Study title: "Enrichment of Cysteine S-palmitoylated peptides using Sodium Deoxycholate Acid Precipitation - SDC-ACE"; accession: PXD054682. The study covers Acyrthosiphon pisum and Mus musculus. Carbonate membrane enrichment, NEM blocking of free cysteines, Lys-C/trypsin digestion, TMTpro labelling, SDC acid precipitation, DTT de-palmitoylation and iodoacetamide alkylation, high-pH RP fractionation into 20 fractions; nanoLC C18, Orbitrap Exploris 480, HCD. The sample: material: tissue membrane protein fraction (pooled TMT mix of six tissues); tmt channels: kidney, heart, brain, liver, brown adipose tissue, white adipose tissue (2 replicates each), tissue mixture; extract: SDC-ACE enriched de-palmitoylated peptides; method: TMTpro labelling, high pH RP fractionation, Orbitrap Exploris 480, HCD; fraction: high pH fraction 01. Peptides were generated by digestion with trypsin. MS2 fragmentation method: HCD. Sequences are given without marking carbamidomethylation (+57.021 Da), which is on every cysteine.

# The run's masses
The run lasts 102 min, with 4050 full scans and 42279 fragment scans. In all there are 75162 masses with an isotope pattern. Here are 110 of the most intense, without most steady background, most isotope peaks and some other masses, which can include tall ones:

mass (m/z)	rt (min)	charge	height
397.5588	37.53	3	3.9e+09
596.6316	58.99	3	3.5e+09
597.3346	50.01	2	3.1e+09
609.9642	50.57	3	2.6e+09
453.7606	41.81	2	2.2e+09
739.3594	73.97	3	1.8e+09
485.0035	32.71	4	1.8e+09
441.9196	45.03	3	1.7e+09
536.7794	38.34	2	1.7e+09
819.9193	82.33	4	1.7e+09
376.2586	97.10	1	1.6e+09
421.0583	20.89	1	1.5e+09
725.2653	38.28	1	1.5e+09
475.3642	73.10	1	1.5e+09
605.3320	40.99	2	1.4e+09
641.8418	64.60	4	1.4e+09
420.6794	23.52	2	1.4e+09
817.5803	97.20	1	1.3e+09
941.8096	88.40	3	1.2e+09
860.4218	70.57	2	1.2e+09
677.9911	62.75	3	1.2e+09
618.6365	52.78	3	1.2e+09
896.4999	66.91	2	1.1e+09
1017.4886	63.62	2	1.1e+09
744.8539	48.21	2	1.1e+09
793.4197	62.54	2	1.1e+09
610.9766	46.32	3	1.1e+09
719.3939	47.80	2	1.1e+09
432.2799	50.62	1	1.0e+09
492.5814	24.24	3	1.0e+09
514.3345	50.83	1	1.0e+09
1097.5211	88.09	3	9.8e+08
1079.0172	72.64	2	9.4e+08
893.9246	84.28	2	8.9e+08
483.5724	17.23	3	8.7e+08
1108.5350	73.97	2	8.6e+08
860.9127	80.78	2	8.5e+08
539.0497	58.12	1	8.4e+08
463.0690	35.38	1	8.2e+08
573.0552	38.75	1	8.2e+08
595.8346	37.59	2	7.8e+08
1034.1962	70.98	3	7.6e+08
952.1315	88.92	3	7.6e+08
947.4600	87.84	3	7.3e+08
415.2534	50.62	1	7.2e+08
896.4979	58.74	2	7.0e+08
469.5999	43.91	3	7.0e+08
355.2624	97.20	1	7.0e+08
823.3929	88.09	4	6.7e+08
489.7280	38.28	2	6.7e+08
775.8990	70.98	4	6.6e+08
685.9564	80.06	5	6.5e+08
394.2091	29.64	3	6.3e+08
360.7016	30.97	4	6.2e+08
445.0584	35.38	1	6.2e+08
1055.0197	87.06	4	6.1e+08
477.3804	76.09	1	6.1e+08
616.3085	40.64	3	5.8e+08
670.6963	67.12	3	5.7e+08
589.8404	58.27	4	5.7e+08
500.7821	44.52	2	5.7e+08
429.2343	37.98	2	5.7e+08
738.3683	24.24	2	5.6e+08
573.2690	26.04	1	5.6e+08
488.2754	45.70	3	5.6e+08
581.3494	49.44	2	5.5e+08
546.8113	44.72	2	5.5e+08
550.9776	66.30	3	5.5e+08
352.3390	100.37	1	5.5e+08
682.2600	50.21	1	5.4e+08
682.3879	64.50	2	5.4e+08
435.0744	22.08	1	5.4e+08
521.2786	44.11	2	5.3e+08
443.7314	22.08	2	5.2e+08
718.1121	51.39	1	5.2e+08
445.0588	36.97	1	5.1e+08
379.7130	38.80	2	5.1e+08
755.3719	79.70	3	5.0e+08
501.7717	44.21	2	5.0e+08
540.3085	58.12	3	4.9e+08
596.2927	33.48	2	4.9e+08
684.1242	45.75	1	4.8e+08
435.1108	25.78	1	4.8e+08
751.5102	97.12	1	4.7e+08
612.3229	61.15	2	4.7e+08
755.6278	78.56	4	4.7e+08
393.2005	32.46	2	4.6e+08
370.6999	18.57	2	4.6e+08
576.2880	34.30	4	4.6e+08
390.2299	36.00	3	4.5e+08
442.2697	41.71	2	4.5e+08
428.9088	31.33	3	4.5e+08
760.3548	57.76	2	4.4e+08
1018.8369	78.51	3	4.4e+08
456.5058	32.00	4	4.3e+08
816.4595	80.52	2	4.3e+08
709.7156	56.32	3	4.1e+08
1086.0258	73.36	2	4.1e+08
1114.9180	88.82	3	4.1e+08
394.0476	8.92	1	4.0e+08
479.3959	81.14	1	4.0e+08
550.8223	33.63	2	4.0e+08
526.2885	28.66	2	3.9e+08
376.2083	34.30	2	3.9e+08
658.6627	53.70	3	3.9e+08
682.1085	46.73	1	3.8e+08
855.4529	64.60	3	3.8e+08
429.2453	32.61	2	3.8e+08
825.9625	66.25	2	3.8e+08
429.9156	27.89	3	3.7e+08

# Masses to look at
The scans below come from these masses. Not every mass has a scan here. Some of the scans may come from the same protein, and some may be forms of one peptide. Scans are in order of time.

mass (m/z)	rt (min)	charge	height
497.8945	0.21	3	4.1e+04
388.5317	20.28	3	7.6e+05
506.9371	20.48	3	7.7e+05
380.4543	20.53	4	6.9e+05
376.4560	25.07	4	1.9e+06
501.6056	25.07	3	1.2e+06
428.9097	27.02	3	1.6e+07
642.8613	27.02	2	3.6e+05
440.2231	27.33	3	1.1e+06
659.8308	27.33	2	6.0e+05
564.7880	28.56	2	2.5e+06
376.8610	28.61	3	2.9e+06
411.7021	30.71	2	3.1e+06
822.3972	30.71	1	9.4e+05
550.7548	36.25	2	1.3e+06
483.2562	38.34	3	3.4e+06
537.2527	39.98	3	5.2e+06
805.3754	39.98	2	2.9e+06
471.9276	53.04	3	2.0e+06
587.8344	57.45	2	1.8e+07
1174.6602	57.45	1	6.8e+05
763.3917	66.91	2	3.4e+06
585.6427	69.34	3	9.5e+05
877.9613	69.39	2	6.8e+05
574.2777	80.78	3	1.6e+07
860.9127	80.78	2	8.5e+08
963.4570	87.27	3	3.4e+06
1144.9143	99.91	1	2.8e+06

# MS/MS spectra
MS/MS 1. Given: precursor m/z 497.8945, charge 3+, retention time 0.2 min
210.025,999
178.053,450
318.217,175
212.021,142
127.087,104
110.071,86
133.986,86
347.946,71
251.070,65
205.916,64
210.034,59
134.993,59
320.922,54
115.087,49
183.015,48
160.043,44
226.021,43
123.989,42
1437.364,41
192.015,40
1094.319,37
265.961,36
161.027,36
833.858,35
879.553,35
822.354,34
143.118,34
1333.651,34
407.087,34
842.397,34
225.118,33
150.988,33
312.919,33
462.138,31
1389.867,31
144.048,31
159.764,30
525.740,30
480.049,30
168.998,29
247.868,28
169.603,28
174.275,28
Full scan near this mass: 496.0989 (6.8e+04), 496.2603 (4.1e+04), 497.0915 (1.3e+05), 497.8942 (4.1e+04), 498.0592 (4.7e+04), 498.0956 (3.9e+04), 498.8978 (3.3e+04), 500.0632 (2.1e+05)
Matches: no reliable match

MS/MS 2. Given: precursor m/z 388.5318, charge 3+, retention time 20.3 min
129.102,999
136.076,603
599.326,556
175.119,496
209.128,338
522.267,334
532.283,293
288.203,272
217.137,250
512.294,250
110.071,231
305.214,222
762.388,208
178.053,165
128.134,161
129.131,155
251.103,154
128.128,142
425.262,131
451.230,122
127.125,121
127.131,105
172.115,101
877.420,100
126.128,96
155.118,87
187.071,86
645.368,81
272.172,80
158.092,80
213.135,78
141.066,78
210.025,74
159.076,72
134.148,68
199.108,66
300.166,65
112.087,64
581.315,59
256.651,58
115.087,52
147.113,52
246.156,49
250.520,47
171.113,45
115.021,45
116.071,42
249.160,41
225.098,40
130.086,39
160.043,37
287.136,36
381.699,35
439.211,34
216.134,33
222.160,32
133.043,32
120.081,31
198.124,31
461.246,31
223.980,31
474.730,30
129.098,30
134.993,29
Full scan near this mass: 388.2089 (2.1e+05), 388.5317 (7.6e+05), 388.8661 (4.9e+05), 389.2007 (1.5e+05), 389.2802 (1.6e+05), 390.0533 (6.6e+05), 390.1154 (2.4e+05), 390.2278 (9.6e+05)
Matches:
1. SKADYSSHLR (0.98)
Source protein: Stalled ribosome sensor GCN1 (Gcn1, E9PVA8)
What each peak is: imm Y (136.076), y5 (599.326), y1 (175.119), y2 (288.203), y4 (512.294), imm H (110.071), y6 (762.388), y3 (425.262), y7 (877.420), y1-NH3 (158.092), y3++ (213.135), b2-NH3 (199.108), y5++ (300.166), imm R-NH3 (112.087), y5-H2O (581.315), y4++ (256.651), y6++ (381.699), y7++ (439.211), b2 (216.134), b2-H2O (198.124), y8++ (474.730)

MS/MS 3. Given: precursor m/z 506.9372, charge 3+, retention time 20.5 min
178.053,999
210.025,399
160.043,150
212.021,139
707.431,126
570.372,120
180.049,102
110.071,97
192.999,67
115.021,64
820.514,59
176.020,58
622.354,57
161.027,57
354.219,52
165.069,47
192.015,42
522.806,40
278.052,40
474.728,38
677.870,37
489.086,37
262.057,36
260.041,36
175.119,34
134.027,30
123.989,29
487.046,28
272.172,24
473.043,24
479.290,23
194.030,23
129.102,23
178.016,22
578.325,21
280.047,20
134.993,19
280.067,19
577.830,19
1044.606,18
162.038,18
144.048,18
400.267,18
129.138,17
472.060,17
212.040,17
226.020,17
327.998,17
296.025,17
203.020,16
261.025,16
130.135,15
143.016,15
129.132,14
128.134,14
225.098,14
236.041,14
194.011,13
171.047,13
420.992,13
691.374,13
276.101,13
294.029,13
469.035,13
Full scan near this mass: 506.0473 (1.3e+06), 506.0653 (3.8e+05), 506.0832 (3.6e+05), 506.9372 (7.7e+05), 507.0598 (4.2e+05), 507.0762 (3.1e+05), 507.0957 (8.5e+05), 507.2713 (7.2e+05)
Matches:
1. M(+15.99)QAQSHLHGIKPR (0.99)
Source protein: Mitochondrial brown fat uncoupling protein 1 (Ucp1, P12242)
What each peak is: y6 (707.431), y5 (570.372), imm H (110.071), y7 (820.514), y11++ (622.354), y6++ (354.219), y9++ (522.806), y12-NH3++ (677.870), y1 (175.119), y2 (272.172), y8++ (479.290), y10-NH3++ (578.325), y10-H2O++ (577.830), y9 (1044.606), y3 (400.267), b2 (276.101)

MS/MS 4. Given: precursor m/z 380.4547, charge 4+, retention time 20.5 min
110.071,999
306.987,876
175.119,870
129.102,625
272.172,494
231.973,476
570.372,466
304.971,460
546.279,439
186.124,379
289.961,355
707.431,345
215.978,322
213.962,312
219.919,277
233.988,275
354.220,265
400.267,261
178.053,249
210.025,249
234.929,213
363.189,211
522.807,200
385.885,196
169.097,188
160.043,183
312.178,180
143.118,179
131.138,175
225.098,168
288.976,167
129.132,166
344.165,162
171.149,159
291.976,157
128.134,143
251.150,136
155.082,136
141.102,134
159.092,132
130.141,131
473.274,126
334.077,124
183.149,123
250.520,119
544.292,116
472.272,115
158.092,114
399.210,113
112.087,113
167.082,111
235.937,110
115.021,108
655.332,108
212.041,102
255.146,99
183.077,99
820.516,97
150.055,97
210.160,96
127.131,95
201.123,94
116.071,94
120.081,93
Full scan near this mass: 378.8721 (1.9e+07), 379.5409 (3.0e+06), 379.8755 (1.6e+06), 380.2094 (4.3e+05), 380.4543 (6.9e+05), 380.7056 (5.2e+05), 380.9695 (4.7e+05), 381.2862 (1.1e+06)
The same neutral mass as scan 3, at another charge and at about the same time. Recurring here: scan 3's y1, y2, y3, y5, y6, y6++, y7 and y9++.
Matches:
1. M(+15.99)QAQSHLHGIKPR (0.99)
Source protein: Mitochondrial brown fat uncoupling protein 1 (Ucp1, P12242)
What each peak is: imm H (110.071), y1 (175.119), y2 (272.172), y5 (570.372), y6 (707.431), y6++ (354.220), y3 (400.267), y9++ (522.807), y1-NH3 (158.092), imm R-NH3 (112.087), y2-NH3 (255.146), y7 (820.516)

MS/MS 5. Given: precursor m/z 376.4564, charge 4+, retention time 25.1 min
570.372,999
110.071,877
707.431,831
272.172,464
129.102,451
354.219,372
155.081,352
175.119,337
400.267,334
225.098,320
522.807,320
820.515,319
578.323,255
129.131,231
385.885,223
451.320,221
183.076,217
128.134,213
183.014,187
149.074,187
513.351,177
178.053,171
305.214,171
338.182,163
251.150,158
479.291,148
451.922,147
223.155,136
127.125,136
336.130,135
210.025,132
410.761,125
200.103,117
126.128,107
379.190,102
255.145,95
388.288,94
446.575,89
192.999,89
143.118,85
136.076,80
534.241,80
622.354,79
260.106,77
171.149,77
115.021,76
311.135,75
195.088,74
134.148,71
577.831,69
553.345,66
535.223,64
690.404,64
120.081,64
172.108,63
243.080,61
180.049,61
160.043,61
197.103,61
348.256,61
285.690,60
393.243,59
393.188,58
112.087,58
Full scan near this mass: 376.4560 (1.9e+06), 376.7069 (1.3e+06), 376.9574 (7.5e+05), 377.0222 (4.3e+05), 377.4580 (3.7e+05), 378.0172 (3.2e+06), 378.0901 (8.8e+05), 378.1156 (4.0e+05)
Relative to scan 4, this peptide measures about 15.99 Da lighter. The peaks in common include that scan's y1, y2, y3, y5, y6, y6++, y7 and y9++.
Matches:
1. MQAQSHLHGIKPR (0.99)
Source protein: Mitochondrial brown fat uncoupling protein 1 (Ucp1, P12242)
What each peak is: y5 (570.372), imm H (110.071), y6 (707.431), y2 (272.172), y6++ (354.219), y1 (175.119), y3 (400.267), internal SH (225.098), y9++ (522.807), y7 (820.515), y10-NH3++ (578.323), y4 (513.351), internal SHL (338.182), internal HL (251.150), y8++ (479.291), internal HL-CO (223.155), y7++ (410.761), internal QA (200.103), y2-NH3 (255.145), y11++ (622.354), b2 (260.106), internal HG (195.088), y10-H2O++ (577.831), y5-NH3 (553.345), y6-NH3 (690.404), internal QA-CO (172.108), b2-NH3 (243.080), internal SH-CO (197.103), y5++ (285.690), imm R-NH3 (112.087)

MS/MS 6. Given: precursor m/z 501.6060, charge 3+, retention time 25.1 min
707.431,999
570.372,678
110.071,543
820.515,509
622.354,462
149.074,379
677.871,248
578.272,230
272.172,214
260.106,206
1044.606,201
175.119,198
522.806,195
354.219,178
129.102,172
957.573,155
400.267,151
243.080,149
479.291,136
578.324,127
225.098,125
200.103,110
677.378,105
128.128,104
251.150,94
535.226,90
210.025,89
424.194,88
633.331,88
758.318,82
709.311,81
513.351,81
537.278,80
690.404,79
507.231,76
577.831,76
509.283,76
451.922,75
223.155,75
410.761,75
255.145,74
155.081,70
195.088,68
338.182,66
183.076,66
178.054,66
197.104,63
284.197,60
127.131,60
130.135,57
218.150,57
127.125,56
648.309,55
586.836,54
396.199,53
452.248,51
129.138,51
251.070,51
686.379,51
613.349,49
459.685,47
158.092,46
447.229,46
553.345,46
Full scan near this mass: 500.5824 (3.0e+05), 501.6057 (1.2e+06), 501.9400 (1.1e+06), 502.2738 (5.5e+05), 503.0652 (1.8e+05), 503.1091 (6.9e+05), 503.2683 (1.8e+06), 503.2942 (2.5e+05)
The same neutral mass as scan 5, at another charge and at about the same time. The peaks in common include that scan's y5, y6, y6++, y7, y7++, y8++, y9++ and y11++.
Matches:
1. MQAQSHLHGIKPR (0.99)
Source protein: Mitochondrial brown fat uncoupling protein 1 (Ucp1, P12242)
What each peak is: y6 (707.431), y5 (570.372), imm H (110.071), y7 (820.515), y11++ (622.354), y12-NH3++ (677.871), y2 (272.172), b2 (260.106), y9 (1044.606), y1 (175.119), y9++ (522.806), y6++ (354.219), y8 (957.573), y3 (400.267), b2-NH3 (243.080), y8++ (479.291), y10-NH3++ (578.324), internal SH (225.098), internal QA (200.103), y12-H2O++ (677.378), internal HL (251.150), internal AQSH (424.194), y4 (513.351), y6-NH3 (690.404), y10-H2O++ (577.831), internal HL-CO (223.155), y7++ (410.761), y2-NH3 (255.145), internal HG (195.088), internal SHL (338.182), internal SH-CO (197.104), y10++ (586.836), y12++ (686.379), y11-H2O++ (613.349), y1-NH3 (158.092), y5-NH3 (553.345)

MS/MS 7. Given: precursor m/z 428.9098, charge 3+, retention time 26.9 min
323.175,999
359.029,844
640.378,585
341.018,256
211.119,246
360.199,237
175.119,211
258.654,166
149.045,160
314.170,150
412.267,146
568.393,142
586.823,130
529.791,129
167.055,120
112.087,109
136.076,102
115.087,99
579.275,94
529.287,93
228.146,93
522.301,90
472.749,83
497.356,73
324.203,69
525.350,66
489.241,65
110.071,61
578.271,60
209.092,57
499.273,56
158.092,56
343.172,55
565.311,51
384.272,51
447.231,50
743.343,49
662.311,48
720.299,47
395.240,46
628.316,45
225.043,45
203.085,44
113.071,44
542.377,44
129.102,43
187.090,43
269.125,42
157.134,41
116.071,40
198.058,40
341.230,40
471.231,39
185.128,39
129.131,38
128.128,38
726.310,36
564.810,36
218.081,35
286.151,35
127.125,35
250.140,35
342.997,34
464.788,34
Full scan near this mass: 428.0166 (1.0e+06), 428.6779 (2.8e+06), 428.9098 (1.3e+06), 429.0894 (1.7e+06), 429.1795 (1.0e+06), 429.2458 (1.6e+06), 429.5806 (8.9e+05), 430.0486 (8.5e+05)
Matches:
1. ARIALDERGQR (0.99)
Source protein: Syntaxin-binding protein 5-like (Stxbp5l, Q5DQR4)
What each peak is: y5++ (323.175), b6 (640.378), b2-NH3 (211.119), y3 (360.199), y1 (175.119), y4++ (258.654), y5-H2O++ (314.170), b4 (412.267), imm R-NH3 (112.087), y9++ (529.287), b2 (228.146), y8++ (472.749), a5 (497.356), b3-NH3 (324.203), b5 (525.350), y4-NH3 (499.273), y1-NH3 (158.092), y3-NH3 (343.172), a4 (384.272), y6-NH3 (743.343), b4-NH3 (395.240), y5-NH3 (628.316), internal IA-CO (157.134), b3 (341.230), internal ERGQ (471.231), internal IA (185.128), y2-NH3 (286.151), y4-NH3++ (250.140)

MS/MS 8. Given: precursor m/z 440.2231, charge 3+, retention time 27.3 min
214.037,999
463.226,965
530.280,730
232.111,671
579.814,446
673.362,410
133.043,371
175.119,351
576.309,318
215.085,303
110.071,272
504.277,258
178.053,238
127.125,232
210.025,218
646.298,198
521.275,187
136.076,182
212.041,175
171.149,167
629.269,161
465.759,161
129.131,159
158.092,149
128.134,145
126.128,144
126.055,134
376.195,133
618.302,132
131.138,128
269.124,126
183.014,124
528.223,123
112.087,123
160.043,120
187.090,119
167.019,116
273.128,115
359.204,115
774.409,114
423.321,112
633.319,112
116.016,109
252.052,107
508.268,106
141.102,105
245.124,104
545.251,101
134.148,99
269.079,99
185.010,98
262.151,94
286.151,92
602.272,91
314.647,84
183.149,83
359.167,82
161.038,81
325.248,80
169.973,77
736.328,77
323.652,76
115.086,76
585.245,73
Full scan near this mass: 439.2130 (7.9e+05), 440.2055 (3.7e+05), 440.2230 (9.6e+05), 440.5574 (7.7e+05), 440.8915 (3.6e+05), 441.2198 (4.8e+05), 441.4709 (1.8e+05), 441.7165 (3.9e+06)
Matches:
1. CVERTPLSNSR (0.99)
Source protein: A-type voltage-gated potassium channel KCND2 (Kcnd2, Q9Z0V2)
What each peak is: y4 (463.226), y9++ (530.280), a2 (232.111), y10++ (579.814), y6 (673.362), a1 (133.043), y1 (175.119), y5 (576.309), b5 (646.298), y9-H2O++ (521.275), b5-NH3 (629.269), y8++ (465.759), y1-NH3 (158.092), y3 (376.195), a5 (618.302), b4-NH3 (528.223), imm R-NH3 (112.087), b4++ (273.128), y7 (774.409), y2-NH3 (245.124), b4 (545.251), y2 (262.151), internal ER (286.151), b5-H2O++ (314.647), y3-NH3 (359.167), b5++ (323.652)

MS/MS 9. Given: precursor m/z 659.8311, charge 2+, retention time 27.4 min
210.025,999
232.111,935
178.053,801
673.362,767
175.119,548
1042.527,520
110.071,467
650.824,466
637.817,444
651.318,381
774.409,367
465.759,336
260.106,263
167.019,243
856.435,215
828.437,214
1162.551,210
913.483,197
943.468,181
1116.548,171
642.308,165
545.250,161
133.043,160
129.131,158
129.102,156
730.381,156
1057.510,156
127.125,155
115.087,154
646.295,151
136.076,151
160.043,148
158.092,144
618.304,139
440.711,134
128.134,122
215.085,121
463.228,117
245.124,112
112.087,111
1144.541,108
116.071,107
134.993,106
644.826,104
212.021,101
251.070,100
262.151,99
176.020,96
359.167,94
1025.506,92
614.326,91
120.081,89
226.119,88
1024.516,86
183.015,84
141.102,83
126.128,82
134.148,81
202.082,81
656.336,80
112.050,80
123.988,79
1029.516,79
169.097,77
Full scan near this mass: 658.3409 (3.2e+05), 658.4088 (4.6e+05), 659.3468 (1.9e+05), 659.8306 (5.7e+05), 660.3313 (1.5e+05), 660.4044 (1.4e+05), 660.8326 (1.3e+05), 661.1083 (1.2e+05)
The same neutral mass as scan 8, at another charge and at about the same time. Shared peaks include scan 8's b4, b5, y1, y2, y4, y6, y7 and y8++.
Matches:
1. CVERTPLSNSR (0.99)
Source protein: A-type voltage-gated potassium channel KCND2 (Kcnd2, Q9Z0V2)
What each peak is: a2 (232.111), y6 (673.362), y1 (175.119), y9-NH3 (1042.527), prec-H2O++ (650.824), prec-NH3++ (651.318), y7 (774.409), y8++ (465.759), b2 (260.106), b7 (856.435), a7 (828.437), y8-NH3 (913.483), b8 (943.468), a10 (1116.548), b4 (545.250), a1 (133.043), b9 (1057.510), b5 (646.295), y1-NH3 (158.092), a5 (618.304), y4 (463.228), y2-NH3 (245.124), imm R-NH3 (112.087), b10 (1144.541), y2 (262.151), y3-NH3 (359.167), internal SN (202.082), y6-NH3 (656.336), a9 (1029.516)

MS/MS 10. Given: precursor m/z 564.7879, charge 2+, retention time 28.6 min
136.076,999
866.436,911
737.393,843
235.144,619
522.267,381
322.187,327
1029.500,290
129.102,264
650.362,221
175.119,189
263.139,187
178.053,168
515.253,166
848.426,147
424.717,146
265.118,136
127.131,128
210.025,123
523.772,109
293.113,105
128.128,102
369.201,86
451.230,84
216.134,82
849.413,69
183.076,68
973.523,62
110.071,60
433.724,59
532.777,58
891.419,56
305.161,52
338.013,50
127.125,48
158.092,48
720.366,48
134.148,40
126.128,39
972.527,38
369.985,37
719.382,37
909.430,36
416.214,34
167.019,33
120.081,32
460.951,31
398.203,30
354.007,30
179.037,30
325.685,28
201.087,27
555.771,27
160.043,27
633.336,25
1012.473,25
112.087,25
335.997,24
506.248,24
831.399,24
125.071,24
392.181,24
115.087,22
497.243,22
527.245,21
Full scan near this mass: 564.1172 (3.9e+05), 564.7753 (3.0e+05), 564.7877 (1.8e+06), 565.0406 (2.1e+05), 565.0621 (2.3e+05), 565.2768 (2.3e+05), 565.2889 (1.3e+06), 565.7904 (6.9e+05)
Matches:
1. VYESKAEFR (0.99)
Source protein: Clustered mitochondria protein homolog (Cluh, Q5SW19)
What each peak is: imm Y (136.076), y7 (866.436), y6 (737.393), a2 (235.144), y4 (522.267), y2 (322.187), y8 (1029.500), y5 (650.362), y1 (175.119), b2 (263.139), y8++ (515.253), y7-H2O (848.426), y7-H2O++ (424.717), internal YE-CO (265.118), internal YE (293.113), y6++ (369.201), y3 (451.230), internal SK (216.134), y7-NH3 (849.413), internal AE-H2O (183.076), y7++ (433.724), y2-NH3 (305.161), y1-NH3 (158.092), y6-NH3 (720.366), y6-H2O (719.382), internal ESKA (416.214), imm F (120.081), y5++ (325.685), internal AE (201.087), y5-NH3 (633.336), y8-NH3 (1012.473), imm R-NH3 (112.087), y8-H2O++ (506.248), b3 (392.181)

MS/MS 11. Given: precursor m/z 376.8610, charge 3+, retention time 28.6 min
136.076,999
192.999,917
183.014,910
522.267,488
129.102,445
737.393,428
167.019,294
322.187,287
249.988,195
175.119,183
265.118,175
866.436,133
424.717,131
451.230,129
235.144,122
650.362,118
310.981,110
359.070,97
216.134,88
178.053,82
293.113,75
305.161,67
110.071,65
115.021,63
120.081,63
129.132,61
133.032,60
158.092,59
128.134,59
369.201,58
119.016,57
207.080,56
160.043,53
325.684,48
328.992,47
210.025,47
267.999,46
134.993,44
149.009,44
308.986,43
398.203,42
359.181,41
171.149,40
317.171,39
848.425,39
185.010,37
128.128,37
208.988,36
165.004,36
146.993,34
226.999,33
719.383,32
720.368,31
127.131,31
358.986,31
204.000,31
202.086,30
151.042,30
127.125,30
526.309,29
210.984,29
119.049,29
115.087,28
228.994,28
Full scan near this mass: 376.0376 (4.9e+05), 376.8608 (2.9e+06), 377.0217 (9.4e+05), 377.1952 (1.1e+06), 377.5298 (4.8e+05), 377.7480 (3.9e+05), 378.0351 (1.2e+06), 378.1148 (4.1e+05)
Same neutral mass as scan 10, at another charge and at about the same time. Recurring here: that scan's y2, y3, y4, y5, y5++, y6, y6++ and y7.
Matches:
1. VYESKAEFR (0.99)
Source protein: Clustered mitochondria protein homolog (Cluh, Q5SW19)
What each peak is: imm Y (136.076), y4 (522.267), y6 (737.393), y2 (322.187), y1 (175.119), internal YE-CO (265.118), y7 (866.436), y7-H2O++ (424.717), y3 (451.230), a2 (235.144), y5 (650.362), internal SK (216.134), internal YE (293.113), y2-NH3 (305.161), imm F (120.081), y1-NH3 (158.092), y6++ (369.201), y5++ (325.684), y5-NH3++ (317.171), y7-H2O (848.425), y6-H2O (719.383), y6-NH3 (720.368)

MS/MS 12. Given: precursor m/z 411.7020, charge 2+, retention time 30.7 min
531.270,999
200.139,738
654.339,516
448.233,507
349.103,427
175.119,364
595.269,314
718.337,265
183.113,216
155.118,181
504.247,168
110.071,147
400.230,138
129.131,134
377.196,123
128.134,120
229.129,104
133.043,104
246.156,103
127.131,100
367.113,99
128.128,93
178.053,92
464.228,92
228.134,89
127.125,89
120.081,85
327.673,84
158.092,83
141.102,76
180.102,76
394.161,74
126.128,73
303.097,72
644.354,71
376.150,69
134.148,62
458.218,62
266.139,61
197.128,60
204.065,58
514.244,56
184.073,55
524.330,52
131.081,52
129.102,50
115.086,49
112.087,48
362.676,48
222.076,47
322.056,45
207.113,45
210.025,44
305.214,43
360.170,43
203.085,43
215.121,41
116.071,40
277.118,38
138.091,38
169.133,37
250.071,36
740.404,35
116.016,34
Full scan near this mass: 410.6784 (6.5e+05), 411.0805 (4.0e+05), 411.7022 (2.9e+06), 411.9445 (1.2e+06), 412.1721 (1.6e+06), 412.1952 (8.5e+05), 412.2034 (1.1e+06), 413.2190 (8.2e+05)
Matches:
1. NLM(+15.99)AMAR (0.99)
Source protein: Synaptic vesicle membrane protein VAT-1 homolog (Vat1, Q62465)
What each peak is: y5-CH4SO (531.270), a2 (200.139), y4 (448.233), y1 (175.119), y5 (595.269), y3 (377.196), y2-NH3 (229.129), y2 (246.156), b2 (228.134), y1-NH3 (158.092), y6-CH4SO (644.354), imm R-NH3 (112.087), y3-NH3 (360.170)

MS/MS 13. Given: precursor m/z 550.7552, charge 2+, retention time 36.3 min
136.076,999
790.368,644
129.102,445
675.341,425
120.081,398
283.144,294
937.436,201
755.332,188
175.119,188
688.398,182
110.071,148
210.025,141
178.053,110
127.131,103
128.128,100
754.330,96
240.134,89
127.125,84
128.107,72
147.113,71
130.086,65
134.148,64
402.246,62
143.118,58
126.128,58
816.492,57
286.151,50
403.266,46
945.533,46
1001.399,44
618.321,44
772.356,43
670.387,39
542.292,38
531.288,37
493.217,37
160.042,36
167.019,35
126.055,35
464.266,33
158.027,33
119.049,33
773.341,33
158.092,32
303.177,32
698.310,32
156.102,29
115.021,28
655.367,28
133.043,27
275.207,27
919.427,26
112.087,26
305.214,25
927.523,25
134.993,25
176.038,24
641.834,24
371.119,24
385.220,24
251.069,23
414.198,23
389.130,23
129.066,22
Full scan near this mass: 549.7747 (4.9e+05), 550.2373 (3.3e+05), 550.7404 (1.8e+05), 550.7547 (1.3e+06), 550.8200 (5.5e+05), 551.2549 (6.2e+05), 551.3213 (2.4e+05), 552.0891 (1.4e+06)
Matches:
1. YFDGSEVQR (0.99)
Source protein: Synaptojanin-1 (Synj1, Q8CHC4)
What each peak is: imm Y (136.076), y7 (790.368), y6 (675.341), imm F (120.081), a2 (283.144), y8 (937.436), y1 (175.119), y3 (402.246), y2-NH3 (286.151), y5 (618.321), y7-H2O (772.356), y4 (531.288), y7-NH3 (773.341), y1-NH3 (158.092), y2 (303.177), y8-H2O (919.427), imm R-NH3 (112.087), y3-NH3 (385.220), internal DGSE (389.130)

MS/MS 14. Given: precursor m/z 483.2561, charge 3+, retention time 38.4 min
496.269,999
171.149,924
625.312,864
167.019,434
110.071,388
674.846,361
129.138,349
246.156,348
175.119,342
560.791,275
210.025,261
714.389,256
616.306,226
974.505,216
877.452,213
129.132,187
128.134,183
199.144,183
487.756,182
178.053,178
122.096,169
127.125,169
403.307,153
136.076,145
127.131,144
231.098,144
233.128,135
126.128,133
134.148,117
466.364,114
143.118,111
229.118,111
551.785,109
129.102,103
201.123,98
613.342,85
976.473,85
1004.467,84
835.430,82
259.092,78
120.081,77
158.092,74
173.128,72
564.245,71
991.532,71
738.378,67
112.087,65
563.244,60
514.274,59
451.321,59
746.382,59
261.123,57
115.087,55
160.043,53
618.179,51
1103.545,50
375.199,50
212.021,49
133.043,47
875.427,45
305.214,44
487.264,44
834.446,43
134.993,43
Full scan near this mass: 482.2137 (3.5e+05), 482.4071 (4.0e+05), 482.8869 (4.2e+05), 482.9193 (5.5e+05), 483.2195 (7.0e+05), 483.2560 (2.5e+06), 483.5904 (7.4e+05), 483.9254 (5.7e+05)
Matches:
1. VVEEPYTVREAR (0.99)
Source protein: Clustered mitochondria protein homolog (Cluh, Q5SW19)
What each peak is: y8++ (496.269), a2 (171.149), y10++ (625.312), y11++ (674.846), y2 (246.156), y1 (175.119), y9++ (560.791), y6-NH3 (714.389), y10-H2O++ (616.306), y8-NH3 (974.505), y7-NH3 (877.452), b2 (199.144), y8-NH3++ (487.756), imm Y (136.076), internal EE-CO (231.098), internal PY-CO (233.128), internal VE (229.118), y9-H2O++ (551.785), internal TV (201.123), y5-NH3 (613.342), internal EE (259.092), y1-NH3 (158.092), internal TV-CO (173.128), y8 (991.532), imm R-NH3 (112.087), y4-NH3 (514.274), internal PYTVRE (746.382), internal PY (261.123), y9-NH3 (1103.545), y3 (375.199), y8-H2O++ (487.264)

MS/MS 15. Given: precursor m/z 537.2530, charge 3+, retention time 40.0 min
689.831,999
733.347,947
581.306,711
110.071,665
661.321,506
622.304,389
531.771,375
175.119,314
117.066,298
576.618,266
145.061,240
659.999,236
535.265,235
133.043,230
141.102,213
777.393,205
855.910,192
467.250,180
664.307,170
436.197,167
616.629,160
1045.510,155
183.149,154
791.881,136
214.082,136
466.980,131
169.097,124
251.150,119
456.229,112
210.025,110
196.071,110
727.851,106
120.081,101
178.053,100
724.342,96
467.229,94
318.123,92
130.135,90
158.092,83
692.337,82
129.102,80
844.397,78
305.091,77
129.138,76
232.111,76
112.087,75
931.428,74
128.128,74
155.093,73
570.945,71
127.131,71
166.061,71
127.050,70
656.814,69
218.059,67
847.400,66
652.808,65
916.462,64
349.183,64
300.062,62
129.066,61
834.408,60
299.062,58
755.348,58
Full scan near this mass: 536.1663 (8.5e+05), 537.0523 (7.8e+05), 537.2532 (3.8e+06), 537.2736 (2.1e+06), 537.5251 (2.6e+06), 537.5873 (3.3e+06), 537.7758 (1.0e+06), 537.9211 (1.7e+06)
Matches:
1. GSSGCVERLEVTCR (0.99)
Source protein: Glutamine--tRNA ligase (Qars1, Q8BML9)
What each peak is: y11++ (689.831), y12++ (733.347), y9++ (581.306), y10++ (661.321), y8++ (531.771), y1 (175.119), a2 (117.066), b2 (145.061), y4 (535.265), imm C(cam) (133.043), y6 (777.393), y7++ (467.250), y5 (664.307), y3 (436.197), y8-NH3 (1045.510), b3-H2O (214.082), y12-H2O++ (724.342), y2-NH3 (318.123), y1-NH3 (158.092), internal SGC (305.091), imm R-NH3 (112.087), b2-H2O (127.050), internal GC (218.059), y10-NH3++ (652.808), y7-NH3 (916.462)

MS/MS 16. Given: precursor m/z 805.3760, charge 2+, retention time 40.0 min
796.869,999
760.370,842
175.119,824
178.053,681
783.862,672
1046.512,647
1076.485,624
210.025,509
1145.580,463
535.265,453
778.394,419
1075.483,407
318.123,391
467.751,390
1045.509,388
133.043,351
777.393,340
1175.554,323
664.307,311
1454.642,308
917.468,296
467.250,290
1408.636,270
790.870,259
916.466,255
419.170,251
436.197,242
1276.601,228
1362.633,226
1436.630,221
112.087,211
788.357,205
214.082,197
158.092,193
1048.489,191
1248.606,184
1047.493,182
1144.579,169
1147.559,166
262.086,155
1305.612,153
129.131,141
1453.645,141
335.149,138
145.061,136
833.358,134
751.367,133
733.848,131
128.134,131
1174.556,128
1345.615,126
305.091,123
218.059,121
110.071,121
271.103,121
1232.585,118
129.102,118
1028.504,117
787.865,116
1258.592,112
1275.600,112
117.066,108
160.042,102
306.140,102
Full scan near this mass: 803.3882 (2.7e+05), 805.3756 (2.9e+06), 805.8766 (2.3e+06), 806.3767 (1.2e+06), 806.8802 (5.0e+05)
Same neutral mass as scan 15, at another charge and at about the same time. The peaks in common include that scan's b2, y1, y3, y4, y5, y6 and y7++.
Matches:
1. GSSGCVERLEVTCR (0.99)
Source protein: Glutamine--tRNA ligase (Qars1, Q8BML9)
What each peak is: y6-NH3 (760.370), y1 (175.119), y4 (535.265), b10 (1075.483), y2-NH3 (318.123), y8-NH3 (1045.509), imm C(cam) (133.043), y6 (777.393), y5 (664.307), y7-NH3 13C (917.468), y7++ (467.250), y7-NH3 (916.466), y3-NH3 (419.170), y3 (436.197), imm R-NH3 (112.087), b3-H2O (214.082), y1-NH3 (158.092), a10 13C (1048.489), a10 (1047.493), y9-NH3 (1144.579), internal TC (262.086), y2 (335.149), b2 (145.061), b8 (833.358), b11 (1174.556), internal SGC (305.091), internal GC (218.059), b4-H2O (271.103), b12 (1275.600), a2 (117.066)

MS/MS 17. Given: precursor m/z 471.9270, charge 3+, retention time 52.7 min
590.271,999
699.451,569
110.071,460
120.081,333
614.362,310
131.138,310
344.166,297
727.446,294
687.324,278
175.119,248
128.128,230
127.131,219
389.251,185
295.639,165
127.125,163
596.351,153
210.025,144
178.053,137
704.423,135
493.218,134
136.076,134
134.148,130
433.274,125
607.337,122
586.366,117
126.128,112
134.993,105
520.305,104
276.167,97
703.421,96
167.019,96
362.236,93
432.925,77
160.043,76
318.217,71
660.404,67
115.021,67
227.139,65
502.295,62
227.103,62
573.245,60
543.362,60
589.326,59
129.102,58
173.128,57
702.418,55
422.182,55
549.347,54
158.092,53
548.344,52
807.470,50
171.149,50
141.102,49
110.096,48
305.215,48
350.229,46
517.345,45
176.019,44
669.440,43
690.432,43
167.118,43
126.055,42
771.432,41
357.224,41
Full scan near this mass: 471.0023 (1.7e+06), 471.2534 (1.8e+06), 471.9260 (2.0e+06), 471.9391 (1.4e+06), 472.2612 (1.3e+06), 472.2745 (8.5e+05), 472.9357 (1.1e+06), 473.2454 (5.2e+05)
Matches:
1. SIRGLSLPPACSR (0.99)
Source protein: Creatine kinase S-type, mitochondrial (Ckmt2, Q6P8J7)
What each peak is: y5 (590.271), a7 (699.451), b6 (614.362), y6++ (344.166), b7 (727.446), y6 (687.324), y1 (175.119), y5++ (295.639), b6-H2O (596.351), y4 (493.218), a6 (586.366), y5-NH3 (573.245), a2 (173.128), y3 (422.182), y1-NH3 (158.092), b8-NH3 (807.470), b3 (357.224)

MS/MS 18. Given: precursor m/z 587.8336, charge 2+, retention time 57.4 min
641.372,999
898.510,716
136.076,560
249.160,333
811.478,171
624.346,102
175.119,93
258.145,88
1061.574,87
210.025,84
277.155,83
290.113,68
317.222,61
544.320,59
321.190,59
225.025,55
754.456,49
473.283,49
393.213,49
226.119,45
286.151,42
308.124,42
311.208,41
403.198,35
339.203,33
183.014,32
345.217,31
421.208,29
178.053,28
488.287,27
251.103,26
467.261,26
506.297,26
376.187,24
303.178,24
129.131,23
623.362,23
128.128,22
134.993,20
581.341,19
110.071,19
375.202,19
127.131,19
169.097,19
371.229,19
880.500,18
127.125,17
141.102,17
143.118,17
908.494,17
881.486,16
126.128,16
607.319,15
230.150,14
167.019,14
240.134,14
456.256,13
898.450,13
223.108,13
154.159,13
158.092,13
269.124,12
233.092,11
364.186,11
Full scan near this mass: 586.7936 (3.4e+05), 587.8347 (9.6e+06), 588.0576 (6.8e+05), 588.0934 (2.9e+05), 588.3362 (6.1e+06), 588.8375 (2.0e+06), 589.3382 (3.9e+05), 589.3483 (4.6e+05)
Matches:
1. LYSGLPAGIQR (0.99)
Source protein: Mitochondrial brown fat uncoupling protein 1 (Ucp1, P12242)
What each peak is: y6 (641.372), y9 (898.510), imm Y (136.076), a2 (249.160), y8 (811.478), y6-NH3 (624.346), y1 (175.119), internal SGL (258.145), y10 (1061.574), b2 (277.155), internal YSG-H2O (290.113), y5 (544.320), y6++ (321.190), y7 (754.456), y4 (473.283), a4 (393.213), internal PAG (226.119), y2-NH3 (286.151), internal YSG (308.124), b4-H2O (403.198), internal GLPA (339.203), b4 (421.208), internal YS (251.103), internal PAGIQ (467.261), y2 (303.178), internal PA (169.097), y9-H2O (880.500), internal PA-CO (141.102), y9-NH3 (881.486), internal SGL-H2O (240.134), y4-NH3 (456.256), internal YS-CO (223.108), y1-NH3 (158.092), internal YS-H2O (233.092), b3 (364.186)

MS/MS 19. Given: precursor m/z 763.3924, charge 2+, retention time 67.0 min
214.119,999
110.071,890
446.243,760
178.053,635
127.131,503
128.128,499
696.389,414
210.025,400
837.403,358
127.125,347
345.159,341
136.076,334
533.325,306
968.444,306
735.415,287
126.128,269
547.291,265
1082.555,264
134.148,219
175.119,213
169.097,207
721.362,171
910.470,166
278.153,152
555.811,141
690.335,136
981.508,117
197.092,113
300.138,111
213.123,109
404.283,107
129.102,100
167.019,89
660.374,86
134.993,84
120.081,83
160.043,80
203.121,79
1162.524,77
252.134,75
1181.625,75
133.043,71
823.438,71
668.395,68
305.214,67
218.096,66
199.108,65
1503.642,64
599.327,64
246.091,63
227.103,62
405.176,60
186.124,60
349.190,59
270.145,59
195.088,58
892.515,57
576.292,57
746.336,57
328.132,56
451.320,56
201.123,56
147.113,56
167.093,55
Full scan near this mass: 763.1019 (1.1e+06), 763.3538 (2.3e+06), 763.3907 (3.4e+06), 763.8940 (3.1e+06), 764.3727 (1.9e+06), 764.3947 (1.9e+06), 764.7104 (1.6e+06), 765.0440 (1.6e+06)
Matches:
1. VNMVTASYITPAMK (0.99)
Source protein: Alpha-aminoadipic semialdehyde synthase, mitochondrial (Aass, Q99K67)
What each peak is: b2 (214.119), y4 (446.243), b3 (345.159), imm Y (136.076), y5 (547.291), y10 (1082.555), y8 (910.470), y2 (278.153), y9 (981.508), b2-NH3 (197.092), internal PAM (300.138), y1-H2O (129.102), y6 (660.374), internal TPA-H2O (252.134), y11 (1181.625), y7 (823.438), a2 (186.124), y3 (349.190), internal TPA (270.145), b3-NH3 (328.132), y1 (147.113)

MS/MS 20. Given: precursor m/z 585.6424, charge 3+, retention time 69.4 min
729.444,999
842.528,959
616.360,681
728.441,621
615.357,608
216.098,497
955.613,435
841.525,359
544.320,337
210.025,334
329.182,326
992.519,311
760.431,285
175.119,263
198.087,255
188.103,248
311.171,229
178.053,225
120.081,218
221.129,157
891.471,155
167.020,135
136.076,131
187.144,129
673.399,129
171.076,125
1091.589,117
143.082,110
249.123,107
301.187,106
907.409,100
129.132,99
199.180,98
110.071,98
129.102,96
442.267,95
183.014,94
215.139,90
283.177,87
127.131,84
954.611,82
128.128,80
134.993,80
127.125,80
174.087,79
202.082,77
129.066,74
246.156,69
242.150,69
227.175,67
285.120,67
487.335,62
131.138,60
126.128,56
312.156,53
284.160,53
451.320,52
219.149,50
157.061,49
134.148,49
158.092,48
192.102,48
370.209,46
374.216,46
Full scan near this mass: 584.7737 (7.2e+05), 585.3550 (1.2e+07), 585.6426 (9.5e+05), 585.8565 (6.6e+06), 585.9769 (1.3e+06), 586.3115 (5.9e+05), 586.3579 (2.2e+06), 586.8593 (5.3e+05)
Matches:
1. NSTLTFVTMSGELKAR (0.99)
Source protein: Phenazine biosynthesis-like domain-containing protein 1 (Pbld1, Q9DCG6) (or a close relative)
What each peak is: y9 (992.519), y7 (760.431), y1 (175.119), imm F (120.081), y8 (891.471), y6 (673.399), y10 (1091.589), a2 (174.087), b2 (202.082), y2 (246.156), b3-H2O (285.120), y4 (487.335), y1-NH3 (158.092)

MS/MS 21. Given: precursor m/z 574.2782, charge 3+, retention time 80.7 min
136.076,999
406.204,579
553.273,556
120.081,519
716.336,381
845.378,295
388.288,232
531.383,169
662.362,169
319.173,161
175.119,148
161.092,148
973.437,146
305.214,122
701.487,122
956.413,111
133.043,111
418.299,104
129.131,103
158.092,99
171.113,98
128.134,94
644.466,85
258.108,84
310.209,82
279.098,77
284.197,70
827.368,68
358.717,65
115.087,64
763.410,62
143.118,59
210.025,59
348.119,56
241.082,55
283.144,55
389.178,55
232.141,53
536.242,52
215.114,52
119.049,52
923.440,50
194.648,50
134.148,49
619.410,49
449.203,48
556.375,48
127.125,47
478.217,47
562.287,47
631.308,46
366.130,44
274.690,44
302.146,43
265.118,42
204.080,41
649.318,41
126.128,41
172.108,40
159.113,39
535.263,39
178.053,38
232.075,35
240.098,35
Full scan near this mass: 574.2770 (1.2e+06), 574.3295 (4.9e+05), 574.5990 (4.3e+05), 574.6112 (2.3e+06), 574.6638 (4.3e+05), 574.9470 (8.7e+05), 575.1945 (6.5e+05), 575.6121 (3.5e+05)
Matches:
1. IGLYDSVQEYFSSGR (0.99)
Source protein: Mitochondrial brown fat uncoupling protein 1 (Ucp1, P12242)
What each peak is: imm Y (136.076), y4 (406.204), y5 (553.273), imm F (120.081), y6 (716.336), y7 (845.378), y3 (319.173), y1 (175.119), y8 (973.437), y8-NH3 (956.413), y1-NH3 (158.092), b2 (171.113), internal QE (258.108), internal YD (279.098), b3 (284.197), y7-H2O (827.368), a2 (143.118), internal YDS-H2O (348.119), y4-NH3 (389.178), y2 (232.141), y5-NH3 (536.242), y2-NH3 (215.114), internal GLYD (449.203), y8-H2O++ (478.217), b5 (562.287), b6-H2O (631.308), internal YDS (366.130), y3-NH3 (302.146), b6 (649.318), y5-H2O (535.263), internal QE-H2O (240.098)

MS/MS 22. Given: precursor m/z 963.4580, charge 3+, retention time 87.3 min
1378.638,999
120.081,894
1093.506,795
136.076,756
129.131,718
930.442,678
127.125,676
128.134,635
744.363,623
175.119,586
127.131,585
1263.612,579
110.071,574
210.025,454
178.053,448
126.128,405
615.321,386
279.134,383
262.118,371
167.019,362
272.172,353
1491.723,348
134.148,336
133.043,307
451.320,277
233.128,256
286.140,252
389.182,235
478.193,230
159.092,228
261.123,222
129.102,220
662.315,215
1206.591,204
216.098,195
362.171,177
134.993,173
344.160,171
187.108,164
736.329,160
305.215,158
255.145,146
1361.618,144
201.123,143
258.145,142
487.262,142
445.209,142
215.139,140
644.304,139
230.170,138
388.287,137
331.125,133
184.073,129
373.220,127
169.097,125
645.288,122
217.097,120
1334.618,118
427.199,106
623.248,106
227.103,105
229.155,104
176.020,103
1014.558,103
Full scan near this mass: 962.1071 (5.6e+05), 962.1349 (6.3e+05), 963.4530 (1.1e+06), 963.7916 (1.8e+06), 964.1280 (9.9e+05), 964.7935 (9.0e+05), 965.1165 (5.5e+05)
Matches:
1. FNTDIAPYTTCLIN(+0.98)GIYWEQNTPR (0.99)
Source protein: Alpha-aminoadipic semialdehyde synthase, mitochondrial (Aass, Q99K67)
What each peak is: y11 (1378.638), imm F (120.081), y8 (1093.506), imm Y (136.076), y7 (930.442), y6 (744.363), y1 (175.119), y10 (1263.612), y5 (615.321), b2 (262.118), y2 (272.172), y12 (1491.723), imm C(cam) (133.043), internal PY-CO (233.128), internal IN(+0.98)G (286.140), b4 (478.193), imm W (159.092), internal PY (261.123), b6 (662.315), y9 (1206.591), internal NT (216.098), internal PYT (362.171), internal PYT-H2O (344.160), internal PYTTCL (736.329), y2-NH3 (255.145), y11-NH3 (1361.618), y4 (487.262), b6-H2O (644.304), internal NTD (331.125), y3 (373.220), internal AP (169.097), b6-NH3 (645.288), internal PYTTC (623.248)

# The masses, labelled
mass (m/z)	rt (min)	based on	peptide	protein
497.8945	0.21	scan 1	unknown	-
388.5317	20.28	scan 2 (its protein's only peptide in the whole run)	SKADYSSHLR	Gcn1 (rests on one peptide)
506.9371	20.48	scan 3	M(+15.99)QAQSHLHGIKPR	Ucp1
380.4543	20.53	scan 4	M(+15.99)QAQSHLHGIKPR	Ucp1
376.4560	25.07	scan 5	MQAQSHLHGIKPR	Ucp1
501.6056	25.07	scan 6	MQAQSHLHGIKPR	Ucp1
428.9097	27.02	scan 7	ARIALDERGQR	Stxbp5l
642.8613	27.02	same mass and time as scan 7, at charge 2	ARIALDERGQR	Stxbp5l
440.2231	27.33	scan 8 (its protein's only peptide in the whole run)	CVERTPLSNSR	Kcnd2 (rests on one peptide)
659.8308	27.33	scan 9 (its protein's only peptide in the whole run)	CVERTPLSNSR	Kcnd2 (rests on one peptide)
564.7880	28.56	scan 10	VYESKAEFR	Cluh
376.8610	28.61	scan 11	VYESKAEFR	Cluh
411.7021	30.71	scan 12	NLM(+15.99)AMAR	Vat1
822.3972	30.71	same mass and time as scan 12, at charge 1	NLM(+15.99)AMAR	Vat1
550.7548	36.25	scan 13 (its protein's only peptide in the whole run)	YFDGSEVQR	Synj1 (rests on one peptide)
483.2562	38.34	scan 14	VVEEPYTVREAR	Cluh
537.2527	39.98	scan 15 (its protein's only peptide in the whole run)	GSSGCVERLEVTCR	Qars1 (rests on one peptide)
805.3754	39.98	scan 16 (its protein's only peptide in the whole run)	GSSGCVERLEVTCR	Qars1 (rests on one peptide)
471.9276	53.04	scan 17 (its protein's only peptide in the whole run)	SIRGLSLPPACSR	Ckmt2 (rests on one peptide)
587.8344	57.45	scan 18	LYSGLPAGIQR	Ucp1
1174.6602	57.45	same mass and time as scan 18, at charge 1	LYSGLPAGIQR	Ucp1
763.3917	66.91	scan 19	VNMVTASYITPAMK	Aass
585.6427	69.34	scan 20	NSTLTFVTMSGELKAR	Pbld1 (or a close relative)
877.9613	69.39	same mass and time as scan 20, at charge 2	NSTLTFVTMSGELKAR	Pbld1 (or a close relative)
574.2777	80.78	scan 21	IGLYDSVQEYFSSGR	Ucp1
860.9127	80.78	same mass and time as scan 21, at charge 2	IGLYDSVQEYFSSGR	Ucp1
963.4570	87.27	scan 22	FNTDIAPYTTCLIN(+0.98)GIYWEQNTPR	Aass
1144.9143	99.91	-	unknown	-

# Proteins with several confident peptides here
- Scans 3, 4, 5, 6, 18 and 21: 3 peptides of Mitochondrial brown fat uncoupling protein 1 (Ucp1, P12242). These scans cover residues 74-84, 93-107 and 141-153 of its 307 residues.
- Scans 10, 11 and 14: 2 peptides of Clustered mitochondria protein homolog (Cluh, Q5SW19). These scans cover residues 118-129 and 1157-1165 of its 1315 residues.
- Scans 19 and 22: 2 peptides of Alpha-aminoadipic semialdehyde synthase, mitochondrial (Aass, Q99K67). These scans cover residues 295-318 and 571-584 of its 926 residues.